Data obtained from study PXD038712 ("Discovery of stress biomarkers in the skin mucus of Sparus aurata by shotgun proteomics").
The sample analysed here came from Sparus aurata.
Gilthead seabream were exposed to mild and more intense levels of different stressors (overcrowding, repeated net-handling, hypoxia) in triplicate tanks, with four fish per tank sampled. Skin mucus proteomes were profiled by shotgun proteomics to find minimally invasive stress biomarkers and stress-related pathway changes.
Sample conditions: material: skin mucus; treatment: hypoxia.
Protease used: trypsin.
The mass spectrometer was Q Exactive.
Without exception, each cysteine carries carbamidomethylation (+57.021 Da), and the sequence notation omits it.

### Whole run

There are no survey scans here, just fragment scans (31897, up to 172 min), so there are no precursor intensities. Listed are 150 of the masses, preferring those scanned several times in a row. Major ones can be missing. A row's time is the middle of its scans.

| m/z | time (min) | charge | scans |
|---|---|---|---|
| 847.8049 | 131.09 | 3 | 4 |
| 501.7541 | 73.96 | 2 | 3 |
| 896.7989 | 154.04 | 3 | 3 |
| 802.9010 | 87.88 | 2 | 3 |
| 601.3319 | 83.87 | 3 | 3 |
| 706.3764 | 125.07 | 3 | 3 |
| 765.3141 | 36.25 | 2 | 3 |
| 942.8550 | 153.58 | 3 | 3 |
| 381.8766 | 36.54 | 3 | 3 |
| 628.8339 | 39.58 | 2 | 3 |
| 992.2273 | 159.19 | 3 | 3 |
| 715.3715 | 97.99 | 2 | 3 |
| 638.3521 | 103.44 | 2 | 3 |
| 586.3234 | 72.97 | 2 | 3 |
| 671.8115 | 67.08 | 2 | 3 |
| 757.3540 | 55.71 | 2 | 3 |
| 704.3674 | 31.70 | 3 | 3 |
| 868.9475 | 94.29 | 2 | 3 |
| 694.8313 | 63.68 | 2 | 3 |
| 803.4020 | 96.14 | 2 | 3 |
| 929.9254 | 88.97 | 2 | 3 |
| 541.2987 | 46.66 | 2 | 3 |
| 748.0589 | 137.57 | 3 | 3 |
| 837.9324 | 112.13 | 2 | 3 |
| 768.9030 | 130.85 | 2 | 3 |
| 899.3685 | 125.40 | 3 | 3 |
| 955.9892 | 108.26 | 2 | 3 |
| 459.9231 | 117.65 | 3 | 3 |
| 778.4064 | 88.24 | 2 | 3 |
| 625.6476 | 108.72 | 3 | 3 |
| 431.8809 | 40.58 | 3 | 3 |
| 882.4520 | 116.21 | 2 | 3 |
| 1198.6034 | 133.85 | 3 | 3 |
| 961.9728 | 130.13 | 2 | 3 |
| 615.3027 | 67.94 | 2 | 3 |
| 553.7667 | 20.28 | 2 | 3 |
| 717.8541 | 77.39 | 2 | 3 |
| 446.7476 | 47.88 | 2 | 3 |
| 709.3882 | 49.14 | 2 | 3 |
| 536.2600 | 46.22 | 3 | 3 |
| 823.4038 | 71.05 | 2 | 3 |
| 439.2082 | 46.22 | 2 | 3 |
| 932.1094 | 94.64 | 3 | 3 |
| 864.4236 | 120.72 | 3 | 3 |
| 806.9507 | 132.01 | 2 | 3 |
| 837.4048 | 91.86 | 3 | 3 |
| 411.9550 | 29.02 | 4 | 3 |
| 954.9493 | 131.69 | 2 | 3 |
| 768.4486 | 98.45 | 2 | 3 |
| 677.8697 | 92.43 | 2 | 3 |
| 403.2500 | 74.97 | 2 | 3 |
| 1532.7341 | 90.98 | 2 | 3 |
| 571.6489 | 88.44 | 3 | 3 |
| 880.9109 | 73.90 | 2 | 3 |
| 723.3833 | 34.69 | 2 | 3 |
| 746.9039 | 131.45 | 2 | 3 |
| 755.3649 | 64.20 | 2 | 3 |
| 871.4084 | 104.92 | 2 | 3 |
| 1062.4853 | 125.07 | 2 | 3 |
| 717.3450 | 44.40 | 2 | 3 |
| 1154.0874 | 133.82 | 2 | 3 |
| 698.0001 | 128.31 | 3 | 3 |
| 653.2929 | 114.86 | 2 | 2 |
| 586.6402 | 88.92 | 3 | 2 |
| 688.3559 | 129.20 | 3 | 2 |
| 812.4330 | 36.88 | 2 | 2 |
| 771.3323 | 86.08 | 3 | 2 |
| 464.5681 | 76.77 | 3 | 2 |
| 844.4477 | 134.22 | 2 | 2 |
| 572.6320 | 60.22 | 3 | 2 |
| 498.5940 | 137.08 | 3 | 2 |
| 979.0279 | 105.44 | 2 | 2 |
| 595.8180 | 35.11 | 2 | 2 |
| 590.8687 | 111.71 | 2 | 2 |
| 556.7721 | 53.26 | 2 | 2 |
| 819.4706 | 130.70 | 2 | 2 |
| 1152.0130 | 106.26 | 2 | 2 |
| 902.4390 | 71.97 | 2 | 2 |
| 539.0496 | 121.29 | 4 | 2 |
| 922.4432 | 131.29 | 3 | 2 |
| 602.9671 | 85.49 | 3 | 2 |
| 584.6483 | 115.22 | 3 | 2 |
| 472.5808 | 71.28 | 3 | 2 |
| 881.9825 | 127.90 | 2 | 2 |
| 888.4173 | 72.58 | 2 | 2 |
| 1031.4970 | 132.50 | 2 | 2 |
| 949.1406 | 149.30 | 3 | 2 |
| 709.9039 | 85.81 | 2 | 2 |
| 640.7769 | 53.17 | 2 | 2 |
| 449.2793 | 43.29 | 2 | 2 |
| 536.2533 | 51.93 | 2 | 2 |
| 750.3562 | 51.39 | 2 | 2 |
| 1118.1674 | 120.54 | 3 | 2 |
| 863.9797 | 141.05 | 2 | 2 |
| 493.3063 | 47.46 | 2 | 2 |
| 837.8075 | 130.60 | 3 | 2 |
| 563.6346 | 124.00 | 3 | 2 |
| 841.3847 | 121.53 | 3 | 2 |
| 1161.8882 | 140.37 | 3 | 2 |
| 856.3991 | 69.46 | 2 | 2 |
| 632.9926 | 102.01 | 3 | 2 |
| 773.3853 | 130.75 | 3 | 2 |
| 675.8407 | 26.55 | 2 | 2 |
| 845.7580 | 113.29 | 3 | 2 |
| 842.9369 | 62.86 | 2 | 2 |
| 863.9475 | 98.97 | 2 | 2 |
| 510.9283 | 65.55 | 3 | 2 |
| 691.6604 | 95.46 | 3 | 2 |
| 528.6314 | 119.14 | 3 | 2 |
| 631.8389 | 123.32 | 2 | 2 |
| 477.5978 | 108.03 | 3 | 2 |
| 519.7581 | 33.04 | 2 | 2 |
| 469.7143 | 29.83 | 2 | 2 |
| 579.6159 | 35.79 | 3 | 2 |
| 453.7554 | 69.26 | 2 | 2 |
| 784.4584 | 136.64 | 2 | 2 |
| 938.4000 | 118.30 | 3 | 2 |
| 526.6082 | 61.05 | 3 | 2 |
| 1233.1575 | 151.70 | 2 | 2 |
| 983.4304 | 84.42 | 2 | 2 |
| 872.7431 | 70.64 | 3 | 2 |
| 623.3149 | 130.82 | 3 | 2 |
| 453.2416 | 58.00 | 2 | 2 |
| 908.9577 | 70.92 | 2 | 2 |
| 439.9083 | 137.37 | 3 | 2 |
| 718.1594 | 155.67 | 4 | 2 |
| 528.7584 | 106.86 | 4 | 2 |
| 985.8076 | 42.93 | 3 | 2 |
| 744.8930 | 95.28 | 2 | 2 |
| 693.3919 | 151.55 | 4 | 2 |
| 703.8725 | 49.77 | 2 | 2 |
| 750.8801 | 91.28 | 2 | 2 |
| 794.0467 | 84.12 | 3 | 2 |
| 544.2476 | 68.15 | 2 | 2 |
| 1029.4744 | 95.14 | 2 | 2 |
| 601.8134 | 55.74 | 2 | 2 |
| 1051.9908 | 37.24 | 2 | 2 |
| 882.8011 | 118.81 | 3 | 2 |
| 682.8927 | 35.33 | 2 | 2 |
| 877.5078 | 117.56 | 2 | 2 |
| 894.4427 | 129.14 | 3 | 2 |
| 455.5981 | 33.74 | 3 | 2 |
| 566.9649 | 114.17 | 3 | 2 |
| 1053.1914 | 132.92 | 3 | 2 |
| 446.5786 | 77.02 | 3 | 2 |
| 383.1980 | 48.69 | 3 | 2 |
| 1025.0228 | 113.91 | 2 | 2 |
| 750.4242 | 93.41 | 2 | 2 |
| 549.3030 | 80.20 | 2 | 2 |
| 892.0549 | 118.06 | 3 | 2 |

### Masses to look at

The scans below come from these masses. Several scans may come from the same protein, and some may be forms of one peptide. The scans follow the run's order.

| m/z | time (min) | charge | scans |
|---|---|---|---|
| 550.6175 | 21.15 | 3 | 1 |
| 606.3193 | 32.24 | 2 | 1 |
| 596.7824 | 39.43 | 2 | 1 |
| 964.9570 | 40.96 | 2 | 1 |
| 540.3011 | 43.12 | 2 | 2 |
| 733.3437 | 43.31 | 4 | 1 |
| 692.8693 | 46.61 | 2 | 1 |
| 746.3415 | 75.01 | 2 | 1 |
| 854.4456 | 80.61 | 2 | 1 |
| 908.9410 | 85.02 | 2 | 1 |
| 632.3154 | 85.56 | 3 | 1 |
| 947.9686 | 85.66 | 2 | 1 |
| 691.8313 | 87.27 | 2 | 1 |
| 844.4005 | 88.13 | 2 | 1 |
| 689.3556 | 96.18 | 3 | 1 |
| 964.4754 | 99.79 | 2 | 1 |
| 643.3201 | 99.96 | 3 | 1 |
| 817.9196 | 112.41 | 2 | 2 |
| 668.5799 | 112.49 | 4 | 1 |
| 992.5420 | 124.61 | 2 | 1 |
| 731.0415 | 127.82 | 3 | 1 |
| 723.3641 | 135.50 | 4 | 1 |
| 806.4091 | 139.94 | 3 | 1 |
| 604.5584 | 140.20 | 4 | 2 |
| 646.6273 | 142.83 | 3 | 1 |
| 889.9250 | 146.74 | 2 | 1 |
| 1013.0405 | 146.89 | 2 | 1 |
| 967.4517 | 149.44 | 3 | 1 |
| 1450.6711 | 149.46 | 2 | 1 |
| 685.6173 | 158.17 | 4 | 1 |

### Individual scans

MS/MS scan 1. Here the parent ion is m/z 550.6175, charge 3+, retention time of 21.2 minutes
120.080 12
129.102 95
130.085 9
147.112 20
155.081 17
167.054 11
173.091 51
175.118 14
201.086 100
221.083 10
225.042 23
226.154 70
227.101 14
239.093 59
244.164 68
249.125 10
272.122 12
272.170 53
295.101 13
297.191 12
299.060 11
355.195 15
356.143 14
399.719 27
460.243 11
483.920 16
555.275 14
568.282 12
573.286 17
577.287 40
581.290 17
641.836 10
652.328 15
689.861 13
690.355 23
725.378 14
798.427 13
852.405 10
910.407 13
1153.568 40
Putative peptide: AEAPKPEEPKAEEPK
Chance of being right: 0.99
Source protein: Zgc:174935 (zgc:174935, A0A671WX05)
Peak identities: 201.09 b2 | 129.10 y1-H2O | 226.15 y2-H2O | 244.16 y2 | 173.09 a2 | 1153.57 y10 | 577.29 y10(2+) | 399.72 y7(2+) | 147.11 y1 | 573.29 y5 | 581.29 int. PKPEE | 483.92 y13(3+) | 355.20 y3-H2O | 652.33 int. PEEPKA | 725.38 y13(2+) | 227.10 int. PE | 555.28 y5-H2O | 356.14 int. PEE | 689.86 y12(2+) | 798.43 y7 | 568.28 y10-H2O(2+) | 297.19 int. APK | 272.12 b3 | 460.24 y12(3+) | 852.41 b8 | 130.09 y1-NH3

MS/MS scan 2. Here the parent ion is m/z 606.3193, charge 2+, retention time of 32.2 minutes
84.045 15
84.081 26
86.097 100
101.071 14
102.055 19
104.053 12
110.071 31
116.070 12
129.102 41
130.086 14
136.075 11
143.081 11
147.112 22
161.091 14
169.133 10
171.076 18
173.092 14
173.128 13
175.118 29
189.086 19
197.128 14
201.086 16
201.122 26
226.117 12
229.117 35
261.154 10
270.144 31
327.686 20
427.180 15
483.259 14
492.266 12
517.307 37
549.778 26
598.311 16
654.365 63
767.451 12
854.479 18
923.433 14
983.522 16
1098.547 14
Putative peptide: IDESIHTQLR
Chance of being right: 0.90
Source protein: Eukaryotic translation initiation factor 3 subunit L (EIF3L, A0A671XI04)
Peak identities: 86.10 imm L/I | 654.37 y5 | 517.31 y4 | 229.12 b2 | 110.07 imm H | 175.12 y1 | 549.78 y9(2+) | 201.12 a2 | 327.69 y5(2+) | 102.06 imm E | 854.48 y7 | 983.52 y8 | 84.05 imm E-H2O | 427.18 b4-H2O | 483.26 y8-H2O(2+) | 101.07 imm Q | 1098.55 y9 | 492.27 y8(2+) | 767.45 y6

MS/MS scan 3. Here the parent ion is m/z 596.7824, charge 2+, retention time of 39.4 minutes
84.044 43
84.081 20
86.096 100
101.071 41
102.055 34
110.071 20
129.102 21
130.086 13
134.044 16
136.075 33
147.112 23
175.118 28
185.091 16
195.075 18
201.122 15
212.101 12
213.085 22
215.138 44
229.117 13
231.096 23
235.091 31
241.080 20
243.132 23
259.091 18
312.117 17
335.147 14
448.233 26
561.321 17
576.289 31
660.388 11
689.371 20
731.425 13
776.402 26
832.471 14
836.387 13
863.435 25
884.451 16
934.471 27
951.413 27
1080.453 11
Putative peptide: EEASSLQLCR
Chance of being right: 0.99
Source protein: palmitoyl-CoA hydrolase (ACOT7, A0A671TJ34)
Peak identities: 86.10 imm L/I | 84.04 imm E-H2O | 101.07 imm Q | 102.06 a1 | 576.29 y4 | 175.12 y1 | 934.47 y8 | 448.23 y3 | 776.40 y6 | 863.44 y7 | 231.10 a2 | 241.08 b2-H2O | 689.37 y5 | 259.09 b2 | 312.12 b3-H2O | 201.12 int. SL | 335.15 y2

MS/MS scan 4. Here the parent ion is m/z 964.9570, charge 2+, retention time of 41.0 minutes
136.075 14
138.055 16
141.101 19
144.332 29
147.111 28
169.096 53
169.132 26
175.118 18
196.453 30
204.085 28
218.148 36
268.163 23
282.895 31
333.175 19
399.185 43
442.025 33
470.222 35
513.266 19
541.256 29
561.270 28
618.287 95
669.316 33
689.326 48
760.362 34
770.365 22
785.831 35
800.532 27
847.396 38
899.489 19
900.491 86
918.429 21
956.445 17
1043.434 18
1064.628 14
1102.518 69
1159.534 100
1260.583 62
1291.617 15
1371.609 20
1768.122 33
Putative peptide: APVSDAQTGPSASAAGPMDAK
Chance of being right: 0.99
Source protein: Lysine-specific histone demethylase (KDM1A, A0A671V9X6)
Peak identities: 1159.53 y13 | 618.29 y6 | 1102.52 y12 | 1260.58 y14 | 169.10 b2 | 689.33 y7 | 399.19 int. PVSD | 847.40 y9 | 218.15 y2 | 470.22 b5 | 760.36 y8 | 669.32 b7 | 541.26 b6 | 561.27 y5 | 147.11 y1 | 268.16 b3 | 770.37 b8 | 918.43 y10 | 1371.61 y15-NH3 | 141.10 a2 | 333.18 y3 | 513.27 a6 | 956.45 prec-NH3(2+)

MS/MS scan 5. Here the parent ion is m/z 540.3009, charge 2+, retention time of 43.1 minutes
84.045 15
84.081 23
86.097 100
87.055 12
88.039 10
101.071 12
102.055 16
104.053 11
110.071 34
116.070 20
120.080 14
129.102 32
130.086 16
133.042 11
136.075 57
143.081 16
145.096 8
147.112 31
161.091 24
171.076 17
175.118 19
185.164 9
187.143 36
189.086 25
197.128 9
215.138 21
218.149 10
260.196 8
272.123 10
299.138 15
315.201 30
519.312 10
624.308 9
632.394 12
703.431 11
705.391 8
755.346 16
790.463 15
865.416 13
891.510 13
Putative peptide: STTSALSTALK
Chance of being right: 0.99
Source protein: Glycine cleavage system H protein (gcshb, A0A671XL15)
Peak identities: 86.10 imm L/I | 129.10 y1-H2O | 147.11 y1 | 189.09 b2 | 161.09 a2 | 84.08 imm K-NH3 | 171.08 b2-H2O | 130.09 y1-NH3 | 790.46 y8 | 891.51 y9 | 632.39 y6 | 703.43 y7 | 519.31 y5 | 272.12 b3-H2O | 260.20 y2

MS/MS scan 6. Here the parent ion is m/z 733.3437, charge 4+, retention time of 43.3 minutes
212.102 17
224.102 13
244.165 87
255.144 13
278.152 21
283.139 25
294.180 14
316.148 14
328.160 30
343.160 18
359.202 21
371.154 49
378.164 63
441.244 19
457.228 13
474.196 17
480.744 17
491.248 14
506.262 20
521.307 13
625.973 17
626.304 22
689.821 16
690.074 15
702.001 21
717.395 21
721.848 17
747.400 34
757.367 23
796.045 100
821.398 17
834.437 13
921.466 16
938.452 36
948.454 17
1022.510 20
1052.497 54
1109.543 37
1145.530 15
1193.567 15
Putative peptide: SSPSGEPGGAPMPHQAGPGGVDQDSAEVRR
Chance of being right: 0.90
Source protein: Lysine-specific histone demethylase (KDM1A, A0A671V9X6)
Peak identities: 796.05 y24(3+) | 1052.50 y20(2+) | 371.15 int. PSGE | 938.45 y18(2+) | 283.14 int. PGGA | 757.37 y15(2+) | 626.30 y18(3+) M+1 | 702.00 y20(3+) | 717.40 y6 | 359.20 y6(2+) | 343.16 int. VDQ | 212.10 int. PGG | 721.85 y14(2+) | 821.40 y16(2+) | 480.74 y8(2+) | 625.97 y18(3+) | 689.82 y28(4+) | 690.07 y28(4+) M+1 | 1193.57 y24(2+)

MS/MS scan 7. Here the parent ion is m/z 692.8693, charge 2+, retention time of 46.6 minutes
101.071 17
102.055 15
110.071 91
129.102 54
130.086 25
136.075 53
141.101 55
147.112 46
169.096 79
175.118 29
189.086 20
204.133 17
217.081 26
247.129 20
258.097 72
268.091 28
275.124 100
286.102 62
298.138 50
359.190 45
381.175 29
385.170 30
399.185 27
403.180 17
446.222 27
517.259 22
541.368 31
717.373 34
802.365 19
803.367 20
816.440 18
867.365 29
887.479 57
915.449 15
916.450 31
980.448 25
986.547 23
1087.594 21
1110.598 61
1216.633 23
Putative peptide: PAETVAVTVASPDK
Chance of being right: 0.90
Peak identities: 169.10 b2 | 887.48 y9 | 141.10 a2 | 129.10 y1-H2O | 298.14 b3 | 147.11 y1 | 359.19 y3 | 717.37 y7 | 381.18 b4-H2O | 446.22 y4 | 399.19 b4 | 130.09 y1-NH3 | 986.55 y10 | 1216.63 y12 | 517.26 y5 | 1087.59 y11 | 816.44 y8 | 102.06 imm E

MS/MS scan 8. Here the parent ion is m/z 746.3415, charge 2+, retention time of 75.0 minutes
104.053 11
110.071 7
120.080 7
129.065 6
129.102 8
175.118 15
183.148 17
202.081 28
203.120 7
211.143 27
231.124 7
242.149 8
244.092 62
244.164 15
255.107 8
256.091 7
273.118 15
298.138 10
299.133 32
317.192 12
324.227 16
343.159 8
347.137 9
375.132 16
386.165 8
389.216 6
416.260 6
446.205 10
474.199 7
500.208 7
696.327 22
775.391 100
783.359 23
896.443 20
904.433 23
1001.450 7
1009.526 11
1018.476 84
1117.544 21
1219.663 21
Putative peptide: AGDMVNEPMMVAAR
Chance of being right: 0.99
Source protein: Vinculin (VCL, A0A671YIS2)
Peak identities: 775.39 y7 | 1018.48 y9 | 244.09 b3 | 904.43 y8 | 1117.54 y10 | 375.13 b4 | 175.12 y1 | 317.19 y3 | 104.05 imm M | 446.21 a5 | 347.14 a4 | 242.15 int. VAA | 343.16 int. VNE | 474.20 b5 | 1001.45 y9-NH3 | 416.26 y4 | 129.07 b2
Probable co-eluting peptide: NSAPLIISPVNHTE, charge 2, m/z 746.39; its peaks: 202.08 b2 | 273.12 b3 | 386.17 y3 | 500.21 y4 | 696.33 y6 | 783.36 y7 | 896.44 y8 | 1009.53 y9 | 1219.66 y11

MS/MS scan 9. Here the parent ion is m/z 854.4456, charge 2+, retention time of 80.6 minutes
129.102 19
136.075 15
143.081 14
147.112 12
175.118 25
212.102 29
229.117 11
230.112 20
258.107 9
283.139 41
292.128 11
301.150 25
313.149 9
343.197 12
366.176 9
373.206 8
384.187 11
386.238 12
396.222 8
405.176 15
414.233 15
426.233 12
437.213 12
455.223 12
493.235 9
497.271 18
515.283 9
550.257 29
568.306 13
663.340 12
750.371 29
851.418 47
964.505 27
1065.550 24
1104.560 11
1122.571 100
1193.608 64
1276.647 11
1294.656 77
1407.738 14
Putative peptide: AASALTAGTLTSLGGSSSR
Chance of being right: 0.99
Source protein: LRR binding FLII interacting protein 1 (LRRFIP1, A0A671VB21)
Peak identities: 1122.57 y12 | 1294.66 y14 | 1193.61 y13 | 851.42 y9 | 283.14 b4-H2O | 550.26 y6 | 750.37 y8 | 212.10 b3-H2O | 964.51 y10 | 301.15 b4 | 175.12 y1 | 1065.55 y11 | 230.11 b3 | 497.27 b6-H2O | 414.23 b5 | 143.08 b2 | 1407.74 y15 | 568.31 b7-H2O | 663.34 y7 | 386.24 a5 | 343.20 int. ASAL | 1104.56 y12-H2O | 1276.65 y14-H2O | 515.28 b6 | 493.24 y5 | 396.22 b5-H2O | 373.21 int. SALT

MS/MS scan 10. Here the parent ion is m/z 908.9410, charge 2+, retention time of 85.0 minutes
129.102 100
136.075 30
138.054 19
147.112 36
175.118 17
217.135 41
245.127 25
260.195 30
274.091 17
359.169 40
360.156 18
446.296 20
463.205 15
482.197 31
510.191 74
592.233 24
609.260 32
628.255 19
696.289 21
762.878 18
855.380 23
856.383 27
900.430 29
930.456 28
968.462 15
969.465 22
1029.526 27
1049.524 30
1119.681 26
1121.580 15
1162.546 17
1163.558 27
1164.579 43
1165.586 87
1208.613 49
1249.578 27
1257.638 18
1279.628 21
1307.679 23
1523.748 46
Putative peptide: [+42.0106]-SENHVSGMETSAVSVLK
Chance of being right: 0.90
Source protein: MIT, microtubule interacting and transport, domain containing 1 (MITD1, A0A671XKE5)
Peak identities: 129.10 y1-H2O | 510.19 b4 | 1208.61 y12 | 147.11 y1 | 609.26 b5 | 482.20 a4 | 260.20 y2 | 900.43 prec-NH3(2+) | 592.23 b5-NH3 | 1307.68 y13 | 696.29 b6 | 446.30 y4 | 1121.58 y11

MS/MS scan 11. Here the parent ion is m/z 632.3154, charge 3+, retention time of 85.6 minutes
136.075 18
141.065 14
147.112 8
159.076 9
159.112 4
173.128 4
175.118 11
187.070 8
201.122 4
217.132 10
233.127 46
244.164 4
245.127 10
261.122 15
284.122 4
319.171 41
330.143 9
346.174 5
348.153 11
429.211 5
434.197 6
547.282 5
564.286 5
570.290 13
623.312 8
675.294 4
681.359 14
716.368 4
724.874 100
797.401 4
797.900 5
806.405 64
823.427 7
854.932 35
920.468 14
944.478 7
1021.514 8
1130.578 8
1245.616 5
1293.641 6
Putative peptide: ADPYSVPARDYLIDGSR
Chance of being right: 0.99
Source protein: Vinculin (VCL, A0A671YIS2)
Peak identities: 724.87 y13(2+) | 806.41 y14(2+) | 233.13 int. PY-CO | 319.17 y3 | 854.93 y15(2+) | 136.08 imm Y | 261.12 int. PY | 681.36 y12(2+) | 570.29 y15(3+) | 348.15 int. PYS | 175.12 y1 | 159.08 a2 | 330.14 int. PYS-H2O | 187.07 b2 | 623.31 y11-NH3(2+) | 823.43 y7 | 434.20 y4 | 797.90 y14-H2O(2+) M+1 | 1245.62 y11-NH3 | 547.28 y5 | 284.12 b3 | 797.40 y14-H2O(2+) | 716.37 y13-NH3(2+)

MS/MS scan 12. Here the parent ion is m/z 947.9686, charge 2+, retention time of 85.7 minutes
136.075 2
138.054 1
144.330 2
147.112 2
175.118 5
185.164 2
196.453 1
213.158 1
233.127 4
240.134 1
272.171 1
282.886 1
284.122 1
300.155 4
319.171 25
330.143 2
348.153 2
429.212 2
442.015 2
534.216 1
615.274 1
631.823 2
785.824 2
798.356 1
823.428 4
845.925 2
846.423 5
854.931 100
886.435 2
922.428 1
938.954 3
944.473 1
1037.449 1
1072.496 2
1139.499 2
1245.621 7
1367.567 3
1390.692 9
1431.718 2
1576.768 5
Same neutral mass as scan 11, at another charge and at about the same time. The peaks in common include scan 11's b3, y1, y3, y7 and y15(2+).
Putative peptide: ADPYSVPARDYLIDGSR
Chance of being right: 0.90
Source protein: Vinculin (VCL, A0A671YIS2)
Peak identities: 854.93 y15(2+) | 319.17 y3 | 1245.62 y11-NH3 | 175.12 y1 | 1576.77 b14 | 846.42 y15-NH3(2+) | 823.43 y7 | 938.95 prec-H2O(2+) | 845.93 y15-H2O(2+) | 330.14 int. PYS-H2O | 631.82 y11(2+) | 348.15 int. PYS | 136.08 imm Y | 1072.50 b10 | 1431.72 y13-NH3 | 284.12 b3 | 534.22 b5 | 615.27 b6-H2O

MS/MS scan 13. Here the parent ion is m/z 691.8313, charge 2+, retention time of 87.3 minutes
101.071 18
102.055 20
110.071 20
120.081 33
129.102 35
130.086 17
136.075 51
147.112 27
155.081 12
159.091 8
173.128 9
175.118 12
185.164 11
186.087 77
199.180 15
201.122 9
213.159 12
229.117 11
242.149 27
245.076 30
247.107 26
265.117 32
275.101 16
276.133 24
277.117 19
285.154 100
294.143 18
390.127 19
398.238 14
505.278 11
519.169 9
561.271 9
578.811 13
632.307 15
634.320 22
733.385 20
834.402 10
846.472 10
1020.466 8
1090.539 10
Putative peptide: EYDELVEMQVK
Chance of being right: 0.99
Source protein: Lysine-specific histone demethylase (KDM1A, A0A671V9X6)
Peak identities: 136.08 imm Y | 129.10 y1-H2O | 265.12 a2 | 147.11 y1 | 634.32 y5 | 102.06 a1 | 733.39 y6 | 390.13 b3-H2O | 101.07 imm Q | 130.09 y1-NH3 | 275.10 b2-H2O | 505.28 y4 | 1090.54 y9 | 846.47 y7 | 519.17 b4-H2O
Probable co-eluting peptide: LLTQADGEIIDATTANQGSR, charge 3, m/z 692.02; its peaks: 175.12 y1 | 561.27 y5 | 632.31 y6 | 834.40 y8 | 1020.47 y10

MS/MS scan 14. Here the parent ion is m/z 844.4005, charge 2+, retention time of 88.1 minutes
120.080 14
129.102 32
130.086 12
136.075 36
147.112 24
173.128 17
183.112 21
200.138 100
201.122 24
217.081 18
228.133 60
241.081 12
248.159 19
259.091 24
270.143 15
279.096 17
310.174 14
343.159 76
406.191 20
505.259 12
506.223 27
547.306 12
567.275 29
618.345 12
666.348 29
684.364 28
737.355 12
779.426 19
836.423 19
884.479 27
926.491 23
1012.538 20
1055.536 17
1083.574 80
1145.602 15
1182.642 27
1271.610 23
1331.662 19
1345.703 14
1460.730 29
Putative peptide: ISSESEEFIVEQYK
Chance of being right: 0.90
Source protein: DNA replication licensing factor MCM6 (MCM6, A0A671TUN1)
Peak identities: 136.08 imm Y | 129.10 y1-H2O | 567.28 y4 | 666.35 y5 | 147.11 y1 | 201.12 b2 | 926.49 y7 | 1271.61 y10 | 183.11 b2-H2O | 779.43 y6 | 173.13 a2 | 1055.54 y8 | 270.14 b3-H2O | 310.17 y2 | 120.08 imm F | 130.09 y1-NH3
Probable co-eluting peptide: NIDYVAQSIHEAVTK, charge 2, m/z 844.44; its peaks: 228.13 b2 | 248.16 y2 | 343.16 b3 | 506.22 b4 | 547.31 y5 | 684.36 y6 | 884.48 y8 | 1012.54 y9 | 1083.57 y10 | 1182.64 y11 | 1345.70 y12 | 1460.73 y13

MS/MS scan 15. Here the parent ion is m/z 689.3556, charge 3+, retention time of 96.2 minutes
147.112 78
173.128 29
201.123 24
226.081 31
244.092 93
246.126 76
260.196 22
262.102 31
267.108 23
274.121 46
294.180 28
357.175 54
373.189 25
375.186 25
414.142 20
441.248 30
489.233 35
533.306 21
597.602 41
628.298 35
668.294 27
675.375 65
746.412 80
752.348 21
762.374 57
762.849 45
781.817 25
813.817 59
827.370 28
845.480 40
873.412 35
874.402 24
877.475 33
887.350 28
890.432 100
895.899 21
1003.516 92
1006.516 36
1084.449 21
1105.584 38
Putative peptide: VAMANHQPQMLVAGATSIAR
Chance of being right: 0.90
Source protein: Vinculin (VCL, A0A671YIS2)
Peak identities: 746.41 y8 | 675.38 y7 | 845.48 y9 | 489.23 b9(2+) | 373.19 b4 | 752.35 b7

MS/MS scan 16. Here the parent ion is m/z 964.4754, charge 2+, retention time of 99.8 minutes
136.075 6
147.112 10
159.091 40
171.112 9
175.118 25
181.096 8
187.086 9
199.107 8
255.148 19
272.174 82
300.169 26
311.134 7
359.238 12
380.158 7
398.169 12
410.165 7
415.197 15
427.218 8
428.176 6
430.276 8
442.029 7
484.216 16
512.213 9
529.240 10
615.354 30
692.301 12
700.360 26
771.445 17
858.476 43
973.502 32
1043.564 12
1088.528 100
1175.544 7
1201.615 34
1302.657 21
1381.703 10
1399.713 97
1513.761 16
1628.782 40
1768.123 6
Putative peptide: WIDNPTIDDSGVGQAAIR
Chance of being right: 0.99
Source protein: Vinculin (VCL, A0A671YIS2)
Peak identities: 1088.53 y11 | 1399.71 y14 | 272.17 a2 | 858.48 y9 | 1628.78 y16 | 159.09 imm W | 1201.62 y12 | 973.50 y10 | 615.35 y6 | 300.17 b2 | 700.36 y14(2+) | 175.12 y1 | 1302.66 y13 | 771.45 y8 | 1513.76 y15 | 415.20 b3 | 359.24 y3 | 1381.70 y14-H2O | 529.24 b4 | 512.21 b4-NH3 | 171.11 int. PT-CO | 181.10 int. PT-H2O | 199.11 int. PT | 427.22 int. PTID | 430.28 y4 | 428.18 int. DNPT

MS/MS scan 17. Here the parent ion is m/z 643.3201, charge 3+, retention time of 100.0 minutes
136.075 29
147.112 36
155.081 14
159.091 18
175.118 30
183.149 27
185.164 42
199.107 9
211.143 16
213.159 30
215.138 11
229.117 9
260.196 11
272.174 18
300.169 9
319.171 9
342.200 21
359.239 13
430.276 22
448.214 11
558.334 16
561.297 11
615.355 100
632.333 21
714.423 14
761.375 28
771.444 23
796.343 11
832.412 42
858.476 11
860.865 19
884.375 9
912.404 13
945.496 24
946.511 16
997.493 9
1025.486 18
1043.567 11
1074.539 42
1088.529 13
Same neutral mass as scan 16, in a different charge state and at about the same time. Recurring here: that scan's b2, y1, y3, y4, y6, y8, y9 and y11.
Putative peptide: WIDNPTIDDSGVGQAAIR
Chance of being right: 0.99
Source protein: Vinculin (VCL, A0A671YIS2)
Peak identities: 615.36 y6 | 175.12 y1 | 771.44 y8 | 430.28 y4 | 272.17 a2 | 159.09 imm W | 558.33 y5 | 714.42 y7 | 1088.53 y11 | 359.24 y3 | 858.48 y9 | 300.17 b2
Probable co-eluting peptide: LVELAEALESGR, charge 2, m/z 643.85; its peaks: 213.16 b2 | 319.17 y3 | 342.20 b3 | 448.21 y4 | 561.30 y5 | 632.33 y6 | 761.38 y7 | 832.41 y8 | 945.50 y9 | 1074.54 y10

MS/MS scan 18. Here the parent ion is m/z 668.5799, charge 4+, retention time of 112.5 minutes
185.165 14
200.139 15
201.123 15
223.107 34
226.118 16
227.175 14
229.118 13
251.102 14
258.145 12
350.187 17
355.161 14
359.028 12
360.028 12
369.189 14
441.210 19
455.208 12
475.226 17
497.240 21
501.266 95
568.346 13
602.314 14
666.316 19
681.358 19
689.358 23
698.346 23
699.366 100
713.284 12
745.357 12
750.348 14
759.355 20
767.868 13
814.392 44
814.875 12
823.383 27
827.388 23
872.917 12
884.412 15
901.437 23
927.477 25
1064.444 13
Putative peptide: RPDLSEEGKFDGWQVLDPTPQEK
Chance of being right: 0.99
Source protein: Protein-glutamine gamma-glutamyltransferase 2 (A0A671URP0)
Peak identities: 699.37 y6 | 501.27 y4 | 814.39 y7 | 823.38 b14(2+) | 927.48 y8 | 698.35 b6 | 827.39 b7 | 759.36 b13(2+) | 666.32 b12(2+) | 681.36 y6-H2O | 350.19 y6(2+) | 226.12 int. PQ | 884.41 b8 | 201.12 int. LS | 369.19 b3 | 355.16 int. PQE | 750.35 b13-H2O(2+) | 602.31 y5 | 229.12 int. DL | 258.15 y2-H2O | 814.88 b14-NH3(2+) | 872.92 b15(2+)

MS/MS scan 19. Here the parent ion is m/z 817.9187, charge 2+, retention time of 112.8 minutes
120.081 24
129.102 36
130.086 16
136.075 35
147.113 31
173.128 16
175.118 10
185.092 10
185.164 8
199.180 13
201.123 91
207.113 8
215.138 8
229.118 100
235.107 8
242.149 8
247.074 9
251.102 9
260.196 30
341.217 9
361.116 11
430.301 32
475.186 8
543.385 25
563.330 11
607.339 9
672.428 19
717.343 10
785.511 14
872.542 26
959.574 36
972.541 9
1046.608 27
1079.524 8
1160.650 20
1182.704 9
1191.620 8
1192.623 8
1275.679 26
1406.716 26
Putative peptide: VEMDNSSSLELGILK
Chance of being right: 0.99
Source protein: Protein-glutamine gamma-glutamyltransferase 2 (A0A671URP0)
Peak identities: 229.12 b2 | 201.12 a2 | 959.57 y9 | 129.10 y1-H2O | 430.30 y4 | 147.11 y1 | 260.20 y2 | 1046.61 y10 | 1406.72 y13 | 872.54 y8 | 1275.68 y12 | 543.39 y5 | 1160.65 y11 | 672.43 y6 | 130.09 y1-NH3 | 785.51 y7 | 361.12 int. MDN | 247.07 int. MD | 475.19 b4

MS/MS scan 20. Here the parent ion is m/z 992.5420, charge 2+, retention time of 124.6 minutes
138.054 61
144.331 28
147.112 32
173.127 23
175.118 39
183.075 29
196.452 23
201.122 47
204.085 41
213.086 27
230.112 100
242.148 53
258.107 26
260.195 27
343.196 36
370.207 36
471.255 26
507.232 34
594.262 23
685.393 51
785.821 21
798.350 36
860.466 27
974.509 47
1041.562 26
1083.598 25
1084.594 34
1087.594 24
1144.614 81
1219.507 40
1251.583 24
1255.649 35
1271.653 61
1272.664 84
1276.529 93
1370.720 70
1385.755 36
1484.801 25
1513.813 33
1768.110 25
Putative peptide: TQLQQLQGLNTELQELK
Chance of being right: 0.99
Source protein: RUN and FYVE domain containing 1 (RUFY1, A0A671U8R6)
Peak identities: 230.11 b2 | 1272.66 y11 | 1144.61 y10 | 974.51 y8 | 343.20 b3 | 370.21 int. QLQ | 1385.76 y12 | 1255.65 y11-NH3 | 1513.81 y13 | 147.11 y1 | 860.47 y7 | 260.20 y2 | 213.09 b2-NH3 | 471.26 b4 | 1087.59 y9

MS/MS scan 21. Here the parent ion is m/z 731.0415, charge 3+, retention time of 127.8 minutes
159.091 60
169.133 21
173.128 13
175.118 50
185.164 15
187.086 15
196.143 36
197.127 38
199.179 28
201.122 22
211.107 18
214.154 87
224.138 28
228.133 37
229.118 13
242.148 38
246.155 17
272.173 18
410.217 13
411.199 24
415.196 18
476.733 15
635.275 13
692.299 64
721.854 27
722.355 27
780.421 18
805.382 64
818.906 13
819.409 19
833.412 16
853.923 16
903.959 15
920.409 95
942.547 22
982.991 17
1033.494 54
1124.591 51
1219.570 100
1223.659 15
Putative peptide: VQSAVSESFDQAHAVLYALR
Chance of being right: 0.60
Source protein: glutathione transferase (gstt2, A0A671U2N9), if the peptide is right
Peak identities: 175.12 y1 | 228.13 b2 | 942.55 y8 | 211.11 b2-NH3 | 853.92 y15(2+)
Probable co-eluting peptide: QIWIDLGMEEAR, charge 2, m/z 730.86; its peaks: 242.15 b2 | 246.16 y2 | 692.30 y6 | 805.38 y7 | 920.41 y8 | 1033.49 y9 | 1219.57 y10

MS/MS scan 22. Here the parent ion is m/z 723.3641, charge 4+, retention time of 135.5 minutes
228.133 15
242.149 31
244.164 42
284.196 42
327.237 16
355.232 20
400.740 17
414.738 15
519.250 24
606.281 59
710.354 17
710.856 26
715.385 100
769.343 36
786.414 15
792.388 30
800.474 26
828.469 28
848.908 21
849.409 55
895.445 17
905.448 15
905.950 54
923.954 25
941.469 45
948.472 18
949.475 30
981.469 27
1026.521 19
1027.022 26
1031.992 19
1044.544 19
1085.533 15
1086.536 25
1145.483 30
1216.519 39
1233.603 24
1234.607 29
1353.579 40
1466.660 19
Putative peptide: LSRPFNITDGPLLLHASTGMYSSQER
Chance of being right: 0.90
Source protein: Protein-glutamine gamma-glutamyltransferase 2 (A0A671URP0)
Peak identities: 715.39 b6 | 606.28 y5 | 1353.58 y12 | 1216.52 y11 | 769.34 y6 | 1145.48 y10 | 828.47 b7 | 981.47 y18(2+) | 800.47 a7 | 923.95 y17(2+) | 519.25 y4 | 1044.54 b9 | 1031.99 y19(2+) | 1466.66 y13 | 895.45 y16(2+) | 414.74 b7(2+) | 228.13 int. NI

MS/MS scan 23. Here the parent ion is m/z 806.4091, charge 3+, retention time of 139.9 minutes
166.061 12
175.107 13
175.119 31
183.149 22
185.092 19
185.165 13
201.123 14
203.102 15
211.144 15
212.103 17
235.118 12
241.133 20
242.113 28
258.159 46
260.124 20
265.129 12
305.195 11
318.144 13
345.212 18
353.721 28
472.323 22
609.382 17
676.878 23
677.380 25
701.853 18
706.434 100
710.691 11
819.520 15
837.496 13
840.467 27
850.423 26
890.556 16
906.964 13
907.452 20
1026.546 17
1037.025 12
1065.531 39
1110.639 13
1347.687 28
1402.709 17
Putative peptide: WVGPYIGGHTPSHWSGSHAILR picked at isotope +2
Chance of being right: 0.90
Source protein: Protein-glutamine gamma-glutamyltransferase 2 (A0A671URP0)
Peak identities: 258.16 a2 | 1065.53 y20(2+) | 175.12 y1 | 1347.69 y12 | 840.47 y8 | 850.42 y16(2+) | 472.32 y4 | 609.38 y5 | 1026.55 y9 | 318.14 int. GPY | 906.96 y17(2+) | 1037.03 y19(2+) | 710.69 y20(3+) | 305.20 y5(2+)

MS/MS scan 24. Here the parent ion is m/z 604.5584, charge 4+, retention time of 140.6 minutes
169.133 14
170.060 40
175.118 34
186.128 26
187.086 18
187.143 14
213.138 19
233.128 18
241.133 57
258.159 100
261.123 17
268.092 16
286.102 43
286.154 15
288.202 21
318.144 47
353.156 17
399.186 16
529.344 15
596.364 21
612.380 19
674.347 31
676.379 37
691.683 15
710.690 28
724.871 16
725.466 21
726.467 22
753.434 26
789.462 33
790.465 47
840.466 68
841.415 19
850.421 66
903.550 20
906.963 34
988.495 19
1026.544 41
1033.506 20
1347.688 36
Putative peptide: WVGPYIGGHTPSHWSGSHAILR
Chance of being right: 0.99
Source protein: Protein-glutamine gamma-glutamyltransferase 2 (A0A671URP0)
Peak identities: 258.16 a2 | 840.47 y8 | 850.42 y16(2+) | 318.14 int. GPY | 1026.54 y9 | 1347.69 y12 | 175.12 y1 | 906.96 y17(2+) | 674.35 y12(2+) | 710.69 y20(3+) | 753.43 y7 | 288.20 y2 | 841.42 y16-H2O(2+) | 988.50 y18(2+) | 233.13 int. PY-CO | 353.16 int. GGHT | 261.12 int. PY | 724.87 y13(2+) | 286.15 b2 | 691.68 y19(3+)

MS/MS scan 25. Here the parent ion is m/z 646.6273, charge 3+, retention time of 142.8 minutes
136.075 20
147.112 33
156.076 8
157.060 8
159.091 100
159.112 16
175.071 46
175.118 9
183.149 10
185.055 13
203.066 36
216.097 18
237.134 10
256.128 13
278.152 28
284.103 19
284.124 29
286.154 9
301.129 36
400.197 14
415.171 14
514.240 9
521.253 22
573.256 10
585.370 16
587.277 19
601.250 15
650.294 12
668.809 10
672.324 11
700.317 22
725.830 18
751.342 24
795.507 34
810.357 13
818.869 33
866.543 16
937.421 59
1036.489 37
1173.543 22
Putative peptide: DSVWNYHVWTEGWMK
Chance of being right: 0.99
Source protein: Protein-glutamine gamma-glutamyltransferase 2 (A0A671URP0)
Peak identities: 159.09 imm W | 937.42 y7 | 175.07 a2 | 1036.49 y8 | 203.07 b2 | 301.13 int. WN | 818.87 y12(2+) | 147.11 y1 | 284.12 b3-H2O | 278.15 y2 | 751.34 y6 | 1173.54 y9 | 521.25 y4 | 136.08 imm Y | 587.28 y9(2+) | 725.83 y11(2+) | 601.25 int. WNYH | 415.17 int. NYH | 400.20 int. VWN | 185.06 b2-H2O | 810.36 y12-NH3(2+) | 650.29 y5 | 668.81 y10(2+) | 237.13 int. HV | 514.24 int. NYHV | 286.15 int. VW

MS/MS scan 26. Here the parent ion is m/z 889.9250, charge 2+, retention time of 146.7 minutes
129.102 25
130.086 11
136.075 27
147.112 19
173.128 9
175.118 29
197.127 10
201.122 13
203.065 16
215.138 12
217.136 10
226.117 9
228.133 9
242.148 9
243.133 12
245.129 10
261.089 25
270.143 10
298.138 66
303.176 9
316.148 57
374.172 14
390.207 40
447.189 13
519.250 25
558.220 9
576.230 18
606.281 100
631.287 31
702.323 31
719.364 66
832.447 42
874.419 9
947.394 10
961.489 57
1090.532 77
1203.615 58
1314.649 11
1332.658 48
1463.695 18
Putative peptide: DSLMELEELLSESQR
Chance of being right: 0.99
Source protein: LRR binding FLII interacting protein 1 (LRRFIP1, A0A671VB21)
Peak identities: 606.28 y5 | 1090.53 y9 | 719.36 y6 | 298.14 b3-H2O | 1203.62 y10 | 316.15 b3 | 961.49 y8 | 1332.66 y11 | 832.45 y7 | 390.21 y3 | 175.12 y1 | 519.25 y4 | 261.09 int. ME | 576.23 b5 | 1463.70 y12 | 203.07 b2 | 374.17 int. LME | 447.19 b4 | 201.12 int. SL | 215.14 int. EL-CO | 243.13 int. EL | 1314.65 y11-H2O | 947.39 b8 | 217.14 int. LM-CO | 245.13 int. LM | 558.22 b5-H2O | 173.13 int. SL-CO | 303.18 y2

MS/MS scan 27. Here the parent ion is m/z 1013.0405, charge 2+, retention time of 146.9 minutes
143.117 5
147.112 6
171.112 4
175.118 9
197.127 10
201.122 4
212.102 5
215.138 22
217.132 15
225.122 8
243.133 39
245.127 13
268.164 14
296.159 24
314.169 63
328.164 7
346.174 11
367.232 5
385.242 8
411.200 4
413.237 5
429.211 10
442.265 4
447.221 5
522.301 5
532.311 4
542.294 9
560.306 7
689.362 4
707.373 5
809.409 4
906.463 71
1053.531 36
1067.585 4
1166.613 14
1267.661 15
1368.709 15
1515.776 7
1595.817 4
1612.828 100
Putative peptide: ELAVPFTTLFPGTEYIAR
Chance of being right: 0.99
Source protein: dipeptidyl-peptidase IV (DPP9, A0A671ULT1)
Peak identities: 1612.83 y14 | 906.46 y8 | 314.17 b3 | 243.13 b2 | 1053.53 y9 | 296.16 b3-H2O | 215.14 a2 | 217.13 int. PF-CO | 1267.66 y11 | 1368.71 y12 | 1166.61 y10 | 268.16 int. AVP | 245.13 int. PF | 346.17 int. PFT | 197.13 int. VP | 175.12 y1 | 385.24 a4 | 225.12 b2-H2O | 328.16 int. PFT-H2O | 560.31 int. PFTTL | 1515.78 y13 | 707.37 int. PFTTLF | 522.30 y4 | 413.24 b4 | 143.12 int. AV-CO | 447.22 int. PFTT | 171.11 int. AV | 809.41 y7

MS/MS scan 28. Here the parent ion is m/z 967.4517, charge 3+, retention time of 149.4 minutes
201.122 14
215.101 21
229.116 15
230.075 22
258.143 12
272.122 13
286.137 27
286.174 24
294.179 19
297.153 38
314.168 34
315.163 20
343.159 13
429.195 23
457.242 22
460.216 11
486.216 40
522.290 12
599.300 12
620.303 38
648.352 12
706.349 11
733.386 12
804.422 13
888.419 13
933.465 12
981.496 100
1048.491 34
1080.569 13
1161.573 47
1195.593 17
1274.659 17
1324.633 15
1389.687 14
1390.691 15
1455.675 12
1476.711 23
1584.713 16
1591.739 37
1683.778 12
Putative peptide: [+42.0106]-TAVDGLSDSTEVVEMEDVPSQFFVEK
Chance of being right: 0.99
Source protein: dipeptidyl-peptidase IV (DPP9, A0A671ULT1)
Peak identities: 981.50 y8 | 486.22 b5 | 314.17 b3 | 286.14 int. AVD | 286.17 a3 | 429.20 b4 | 215.10 b2 | 1195.59 y10 | 1584.71 y13 | 229.12 int. EV | 1324.63 y11 | 201.12 int. LS | 272.12 int. VDG | 343.16 int. AVDG | 1080.57 y9 | 522.29 y4 | 258.14 y2-H2O | 599.30 b6 | 1683.78 y14 | 1455.68 y12 | 460.22 int. PSQF | 706.35 int. PSQFFV

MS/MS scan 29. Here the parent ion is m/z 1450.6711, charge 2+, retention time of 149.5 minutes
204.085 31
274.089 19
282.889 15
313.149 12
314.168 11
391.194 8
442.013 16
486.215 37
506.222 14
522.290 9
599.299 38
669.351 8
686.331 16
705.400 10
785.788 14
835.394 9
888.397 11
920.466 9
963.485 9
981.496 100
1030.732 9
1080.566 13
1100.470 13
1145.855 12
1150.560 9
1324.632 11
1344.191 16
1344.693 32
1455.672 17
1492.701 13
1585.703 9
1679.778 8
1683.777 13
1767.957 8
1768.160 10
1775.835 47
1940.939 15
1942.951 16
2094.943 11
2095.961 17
Same neutral mass as scan 28, in a different charge state and at about the same time. Recurring here: scan 28's b5, b6, y4, y8, y9, y11, y12 and y14.
Putative peptide: [+42.0106]-TAVDGLSDSTEVVEMEDVPSQFFVEK
Chance of being right: 0.90
Source protein: dipeptidyl-peptidase IV (DPP9, A0A671ULT1)
Peak identities: 981.50 y8 | 599.30 b6 | 486.22 b5 | 1455.67 y12 | 686.33 b7 | 1080.57 y9 | 1100.47 b11-H2O | 1683.78 y14 | 313.15 int. PSQ | 314.17 b3 | 1324.63 y11 | 888.40 b9 | 522.29 y4 | 963.49 y8-H2O | 669.35 y5

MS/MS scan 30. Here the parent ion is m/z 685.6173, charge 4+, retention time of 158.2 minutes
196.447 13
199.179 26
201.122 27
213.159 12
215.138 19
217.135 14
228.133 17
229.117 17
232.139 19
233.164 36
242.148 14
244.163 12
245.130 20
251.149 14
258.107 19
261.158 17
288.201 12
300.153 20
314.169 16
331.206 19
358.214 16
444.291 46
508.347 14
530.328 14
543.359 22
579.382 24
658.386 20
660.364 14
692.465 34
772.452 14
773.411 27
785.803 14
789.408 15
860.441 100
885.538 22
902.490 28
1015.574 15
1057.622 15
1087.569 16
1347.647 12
Putative peptide: APILLALMAGEAAGIMENISDDVIVGR
Chance of being right: 0.90
Source protein: Lysine-specific histone demethylase (KDM1A, A0A671V9X6)
Peak identities: 860.44 y8 | 444.29 y4 | 692.47 b7 | 773.41 y7 | 201.12 int. IS | 579.38 b6 | 543.36 y5 | 658.39 y6 | 245.13 int. LM | 258.11 int. AGE | 232.14 y2 | 331.21 y3 | 228.13 int. NI | 1087.57 y10 | 217.14 int. LM-CO | 242.15 int. AGI | 508.35 b5 | 213.16 int. VI | 1347.65 y12

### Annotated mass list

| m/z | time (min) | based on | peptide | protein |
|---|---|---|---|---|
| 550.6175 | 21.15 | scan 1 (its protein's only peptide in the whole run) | AEAPKPEEPKAEEPK | Zgc:174935 (A0A671WX05) (rests on one peptide) |
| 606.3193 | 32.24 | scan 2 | IDESIHTQLR | EIF3L |
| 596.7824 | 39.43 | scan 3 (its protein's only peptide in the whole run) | EEASSLQLCR | ACOT7 (rests on one peptide) |
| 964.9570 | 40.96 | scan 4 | APVSDAQTGPSASAAGPMDAK | KDM1A |
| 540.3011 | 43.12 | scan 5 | STTSALSTALK | gcshb |
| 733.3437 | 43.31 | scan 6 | SSPSGEPGGAPMPHQAGPGGVDQDSAEVRR | KDM1A |
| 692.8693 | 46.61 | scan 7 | PAETVAVTVASPDK | - |
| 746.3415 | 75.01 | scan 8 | AGDMVNEPMMVAAR | VCL |
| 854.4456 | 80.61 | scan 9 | AASALTAGTLTSLGGSSSR | LRRFIP1 |
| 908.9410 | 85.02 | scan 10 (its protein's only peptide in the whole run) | [+42.0106]-SENHVSGMETSAVSVLK | MITD1 (rests on one peptide) |
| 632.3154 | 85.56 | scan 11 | ADPYSVPARDYLIDGSR | VCL |
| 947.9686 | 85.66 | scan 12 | ADPYSVPARDYLIDGSR | VCL |
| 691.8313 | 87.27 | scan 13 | EYDELVEMQVK | KDM1A |
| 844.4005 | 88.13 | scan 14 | ISSESEEFIVEQYK | MCM6 |
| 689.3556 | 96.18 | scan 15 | VAMANHQPQMLVAGATSIAR | VCL |
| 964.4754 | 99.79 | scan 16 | WIDNPTIDDSGVGQAAIR | VCL |
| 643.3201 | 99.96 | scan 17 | WIDNPTIDDSGVGQAAIR | VCL |
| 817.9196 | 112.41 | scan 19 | VEMDNSSSLELGILK | Protein-glutamine gamma-glutamyltransferase 2 (A0A671URP0) |
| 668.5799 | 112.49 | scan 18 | RPDLSEEGKFDGWQVLDPTPQEK | Protein-glutamine gamma-glutamyltransferase 2 (A0A671URP0) |
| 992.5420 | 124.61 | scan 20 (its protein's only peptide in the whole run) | TQLQQLQGLNTELQELK | RUFY1 (rests on one peptide) |
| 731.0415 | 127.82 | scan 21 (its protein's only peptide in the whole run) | VQSAVSESFDQAHAVLYALR (uncertain) | gstt2, if the peptide is right (rests on one peptide) |
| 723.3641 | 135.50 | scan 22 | LSRPFNITDGPLLLHASTGMYSSQER | Protein-glutamine gamma-glutamyltransferase 2 (A0A671URP0) |
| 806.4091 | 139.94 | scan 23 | WVGPYIGGHTPSHWSGSHAILR picked at isotope +2 | Protein-glutamine gamma-glutamyltransferase 2 (A0A671URP0) |
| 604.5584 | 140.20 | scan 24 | WVGPYIGGHTPSHWSGSHAILR | Protein-glutamine gamma-glutamyltransferase 2 (A0A671URP0) |
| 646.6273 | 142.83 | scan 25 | DSVWNYHVWTEGWMK | Protein-glutamine gamma-glutamyltransferase 2 (A0A671URP0) |
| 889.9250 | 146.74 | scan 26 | DSLMELEELLSESQR | LRRFIP1 |
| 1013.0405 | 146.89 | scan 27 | ELAVPFTTLFPGTEYIAR | DPP9 |
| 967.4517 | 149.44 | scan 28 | [+42.0106]-TAVDGLSDSTEVVEMEDVPSQFFVEK | DPP9 |
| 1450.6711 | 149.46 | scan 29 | [+42.0106]-TAVDGLSDSTEVVEMEDVPSQFFVEK | DPP9 |
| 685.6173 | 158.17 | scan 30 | APILLALMAGEAAGIMENISDDVIVGR | KDM1A |

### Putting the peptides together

- Scans 4, 6, 13 and 30: 4 peptides of Lysine-specific histone demethylase (KDM1A, A0A671V9X6). These scans cover residues 56-76, 81-110, 494-504 and 701-727 of its 858 residues.
- Scans 8, 11, 12, 15, 16 and 17: 4 peptides of Vinculin (VCL, A0A671YIS2). These scans cover residues 97-113, 503-520, 739-758 and 890-903 of its 1066 residues.
- Scans 9 and 26: 2 peptides of LRR binding FLII interacting protein 1 (LRRFIP1, A0A671VB21). These scans cover residues 329-347 and 427-441 of its 1197 residues.
- Scans 18, 19, 22, 23, 24 and 25: 5 peptides of Protein-glutamine gamma-glutamyltransferase 2 (A0A671URP0). These scans cover residues 47-72, 96-110, 246-267 and 334-371 of its 460 residues.
- Scans 27, 28 and 29: 2 peptides of dipeptidyl-peptidase IV (DPP9, A0A671ULT1). These scans cover residues 26-51 and 360-377 of its 885 residues.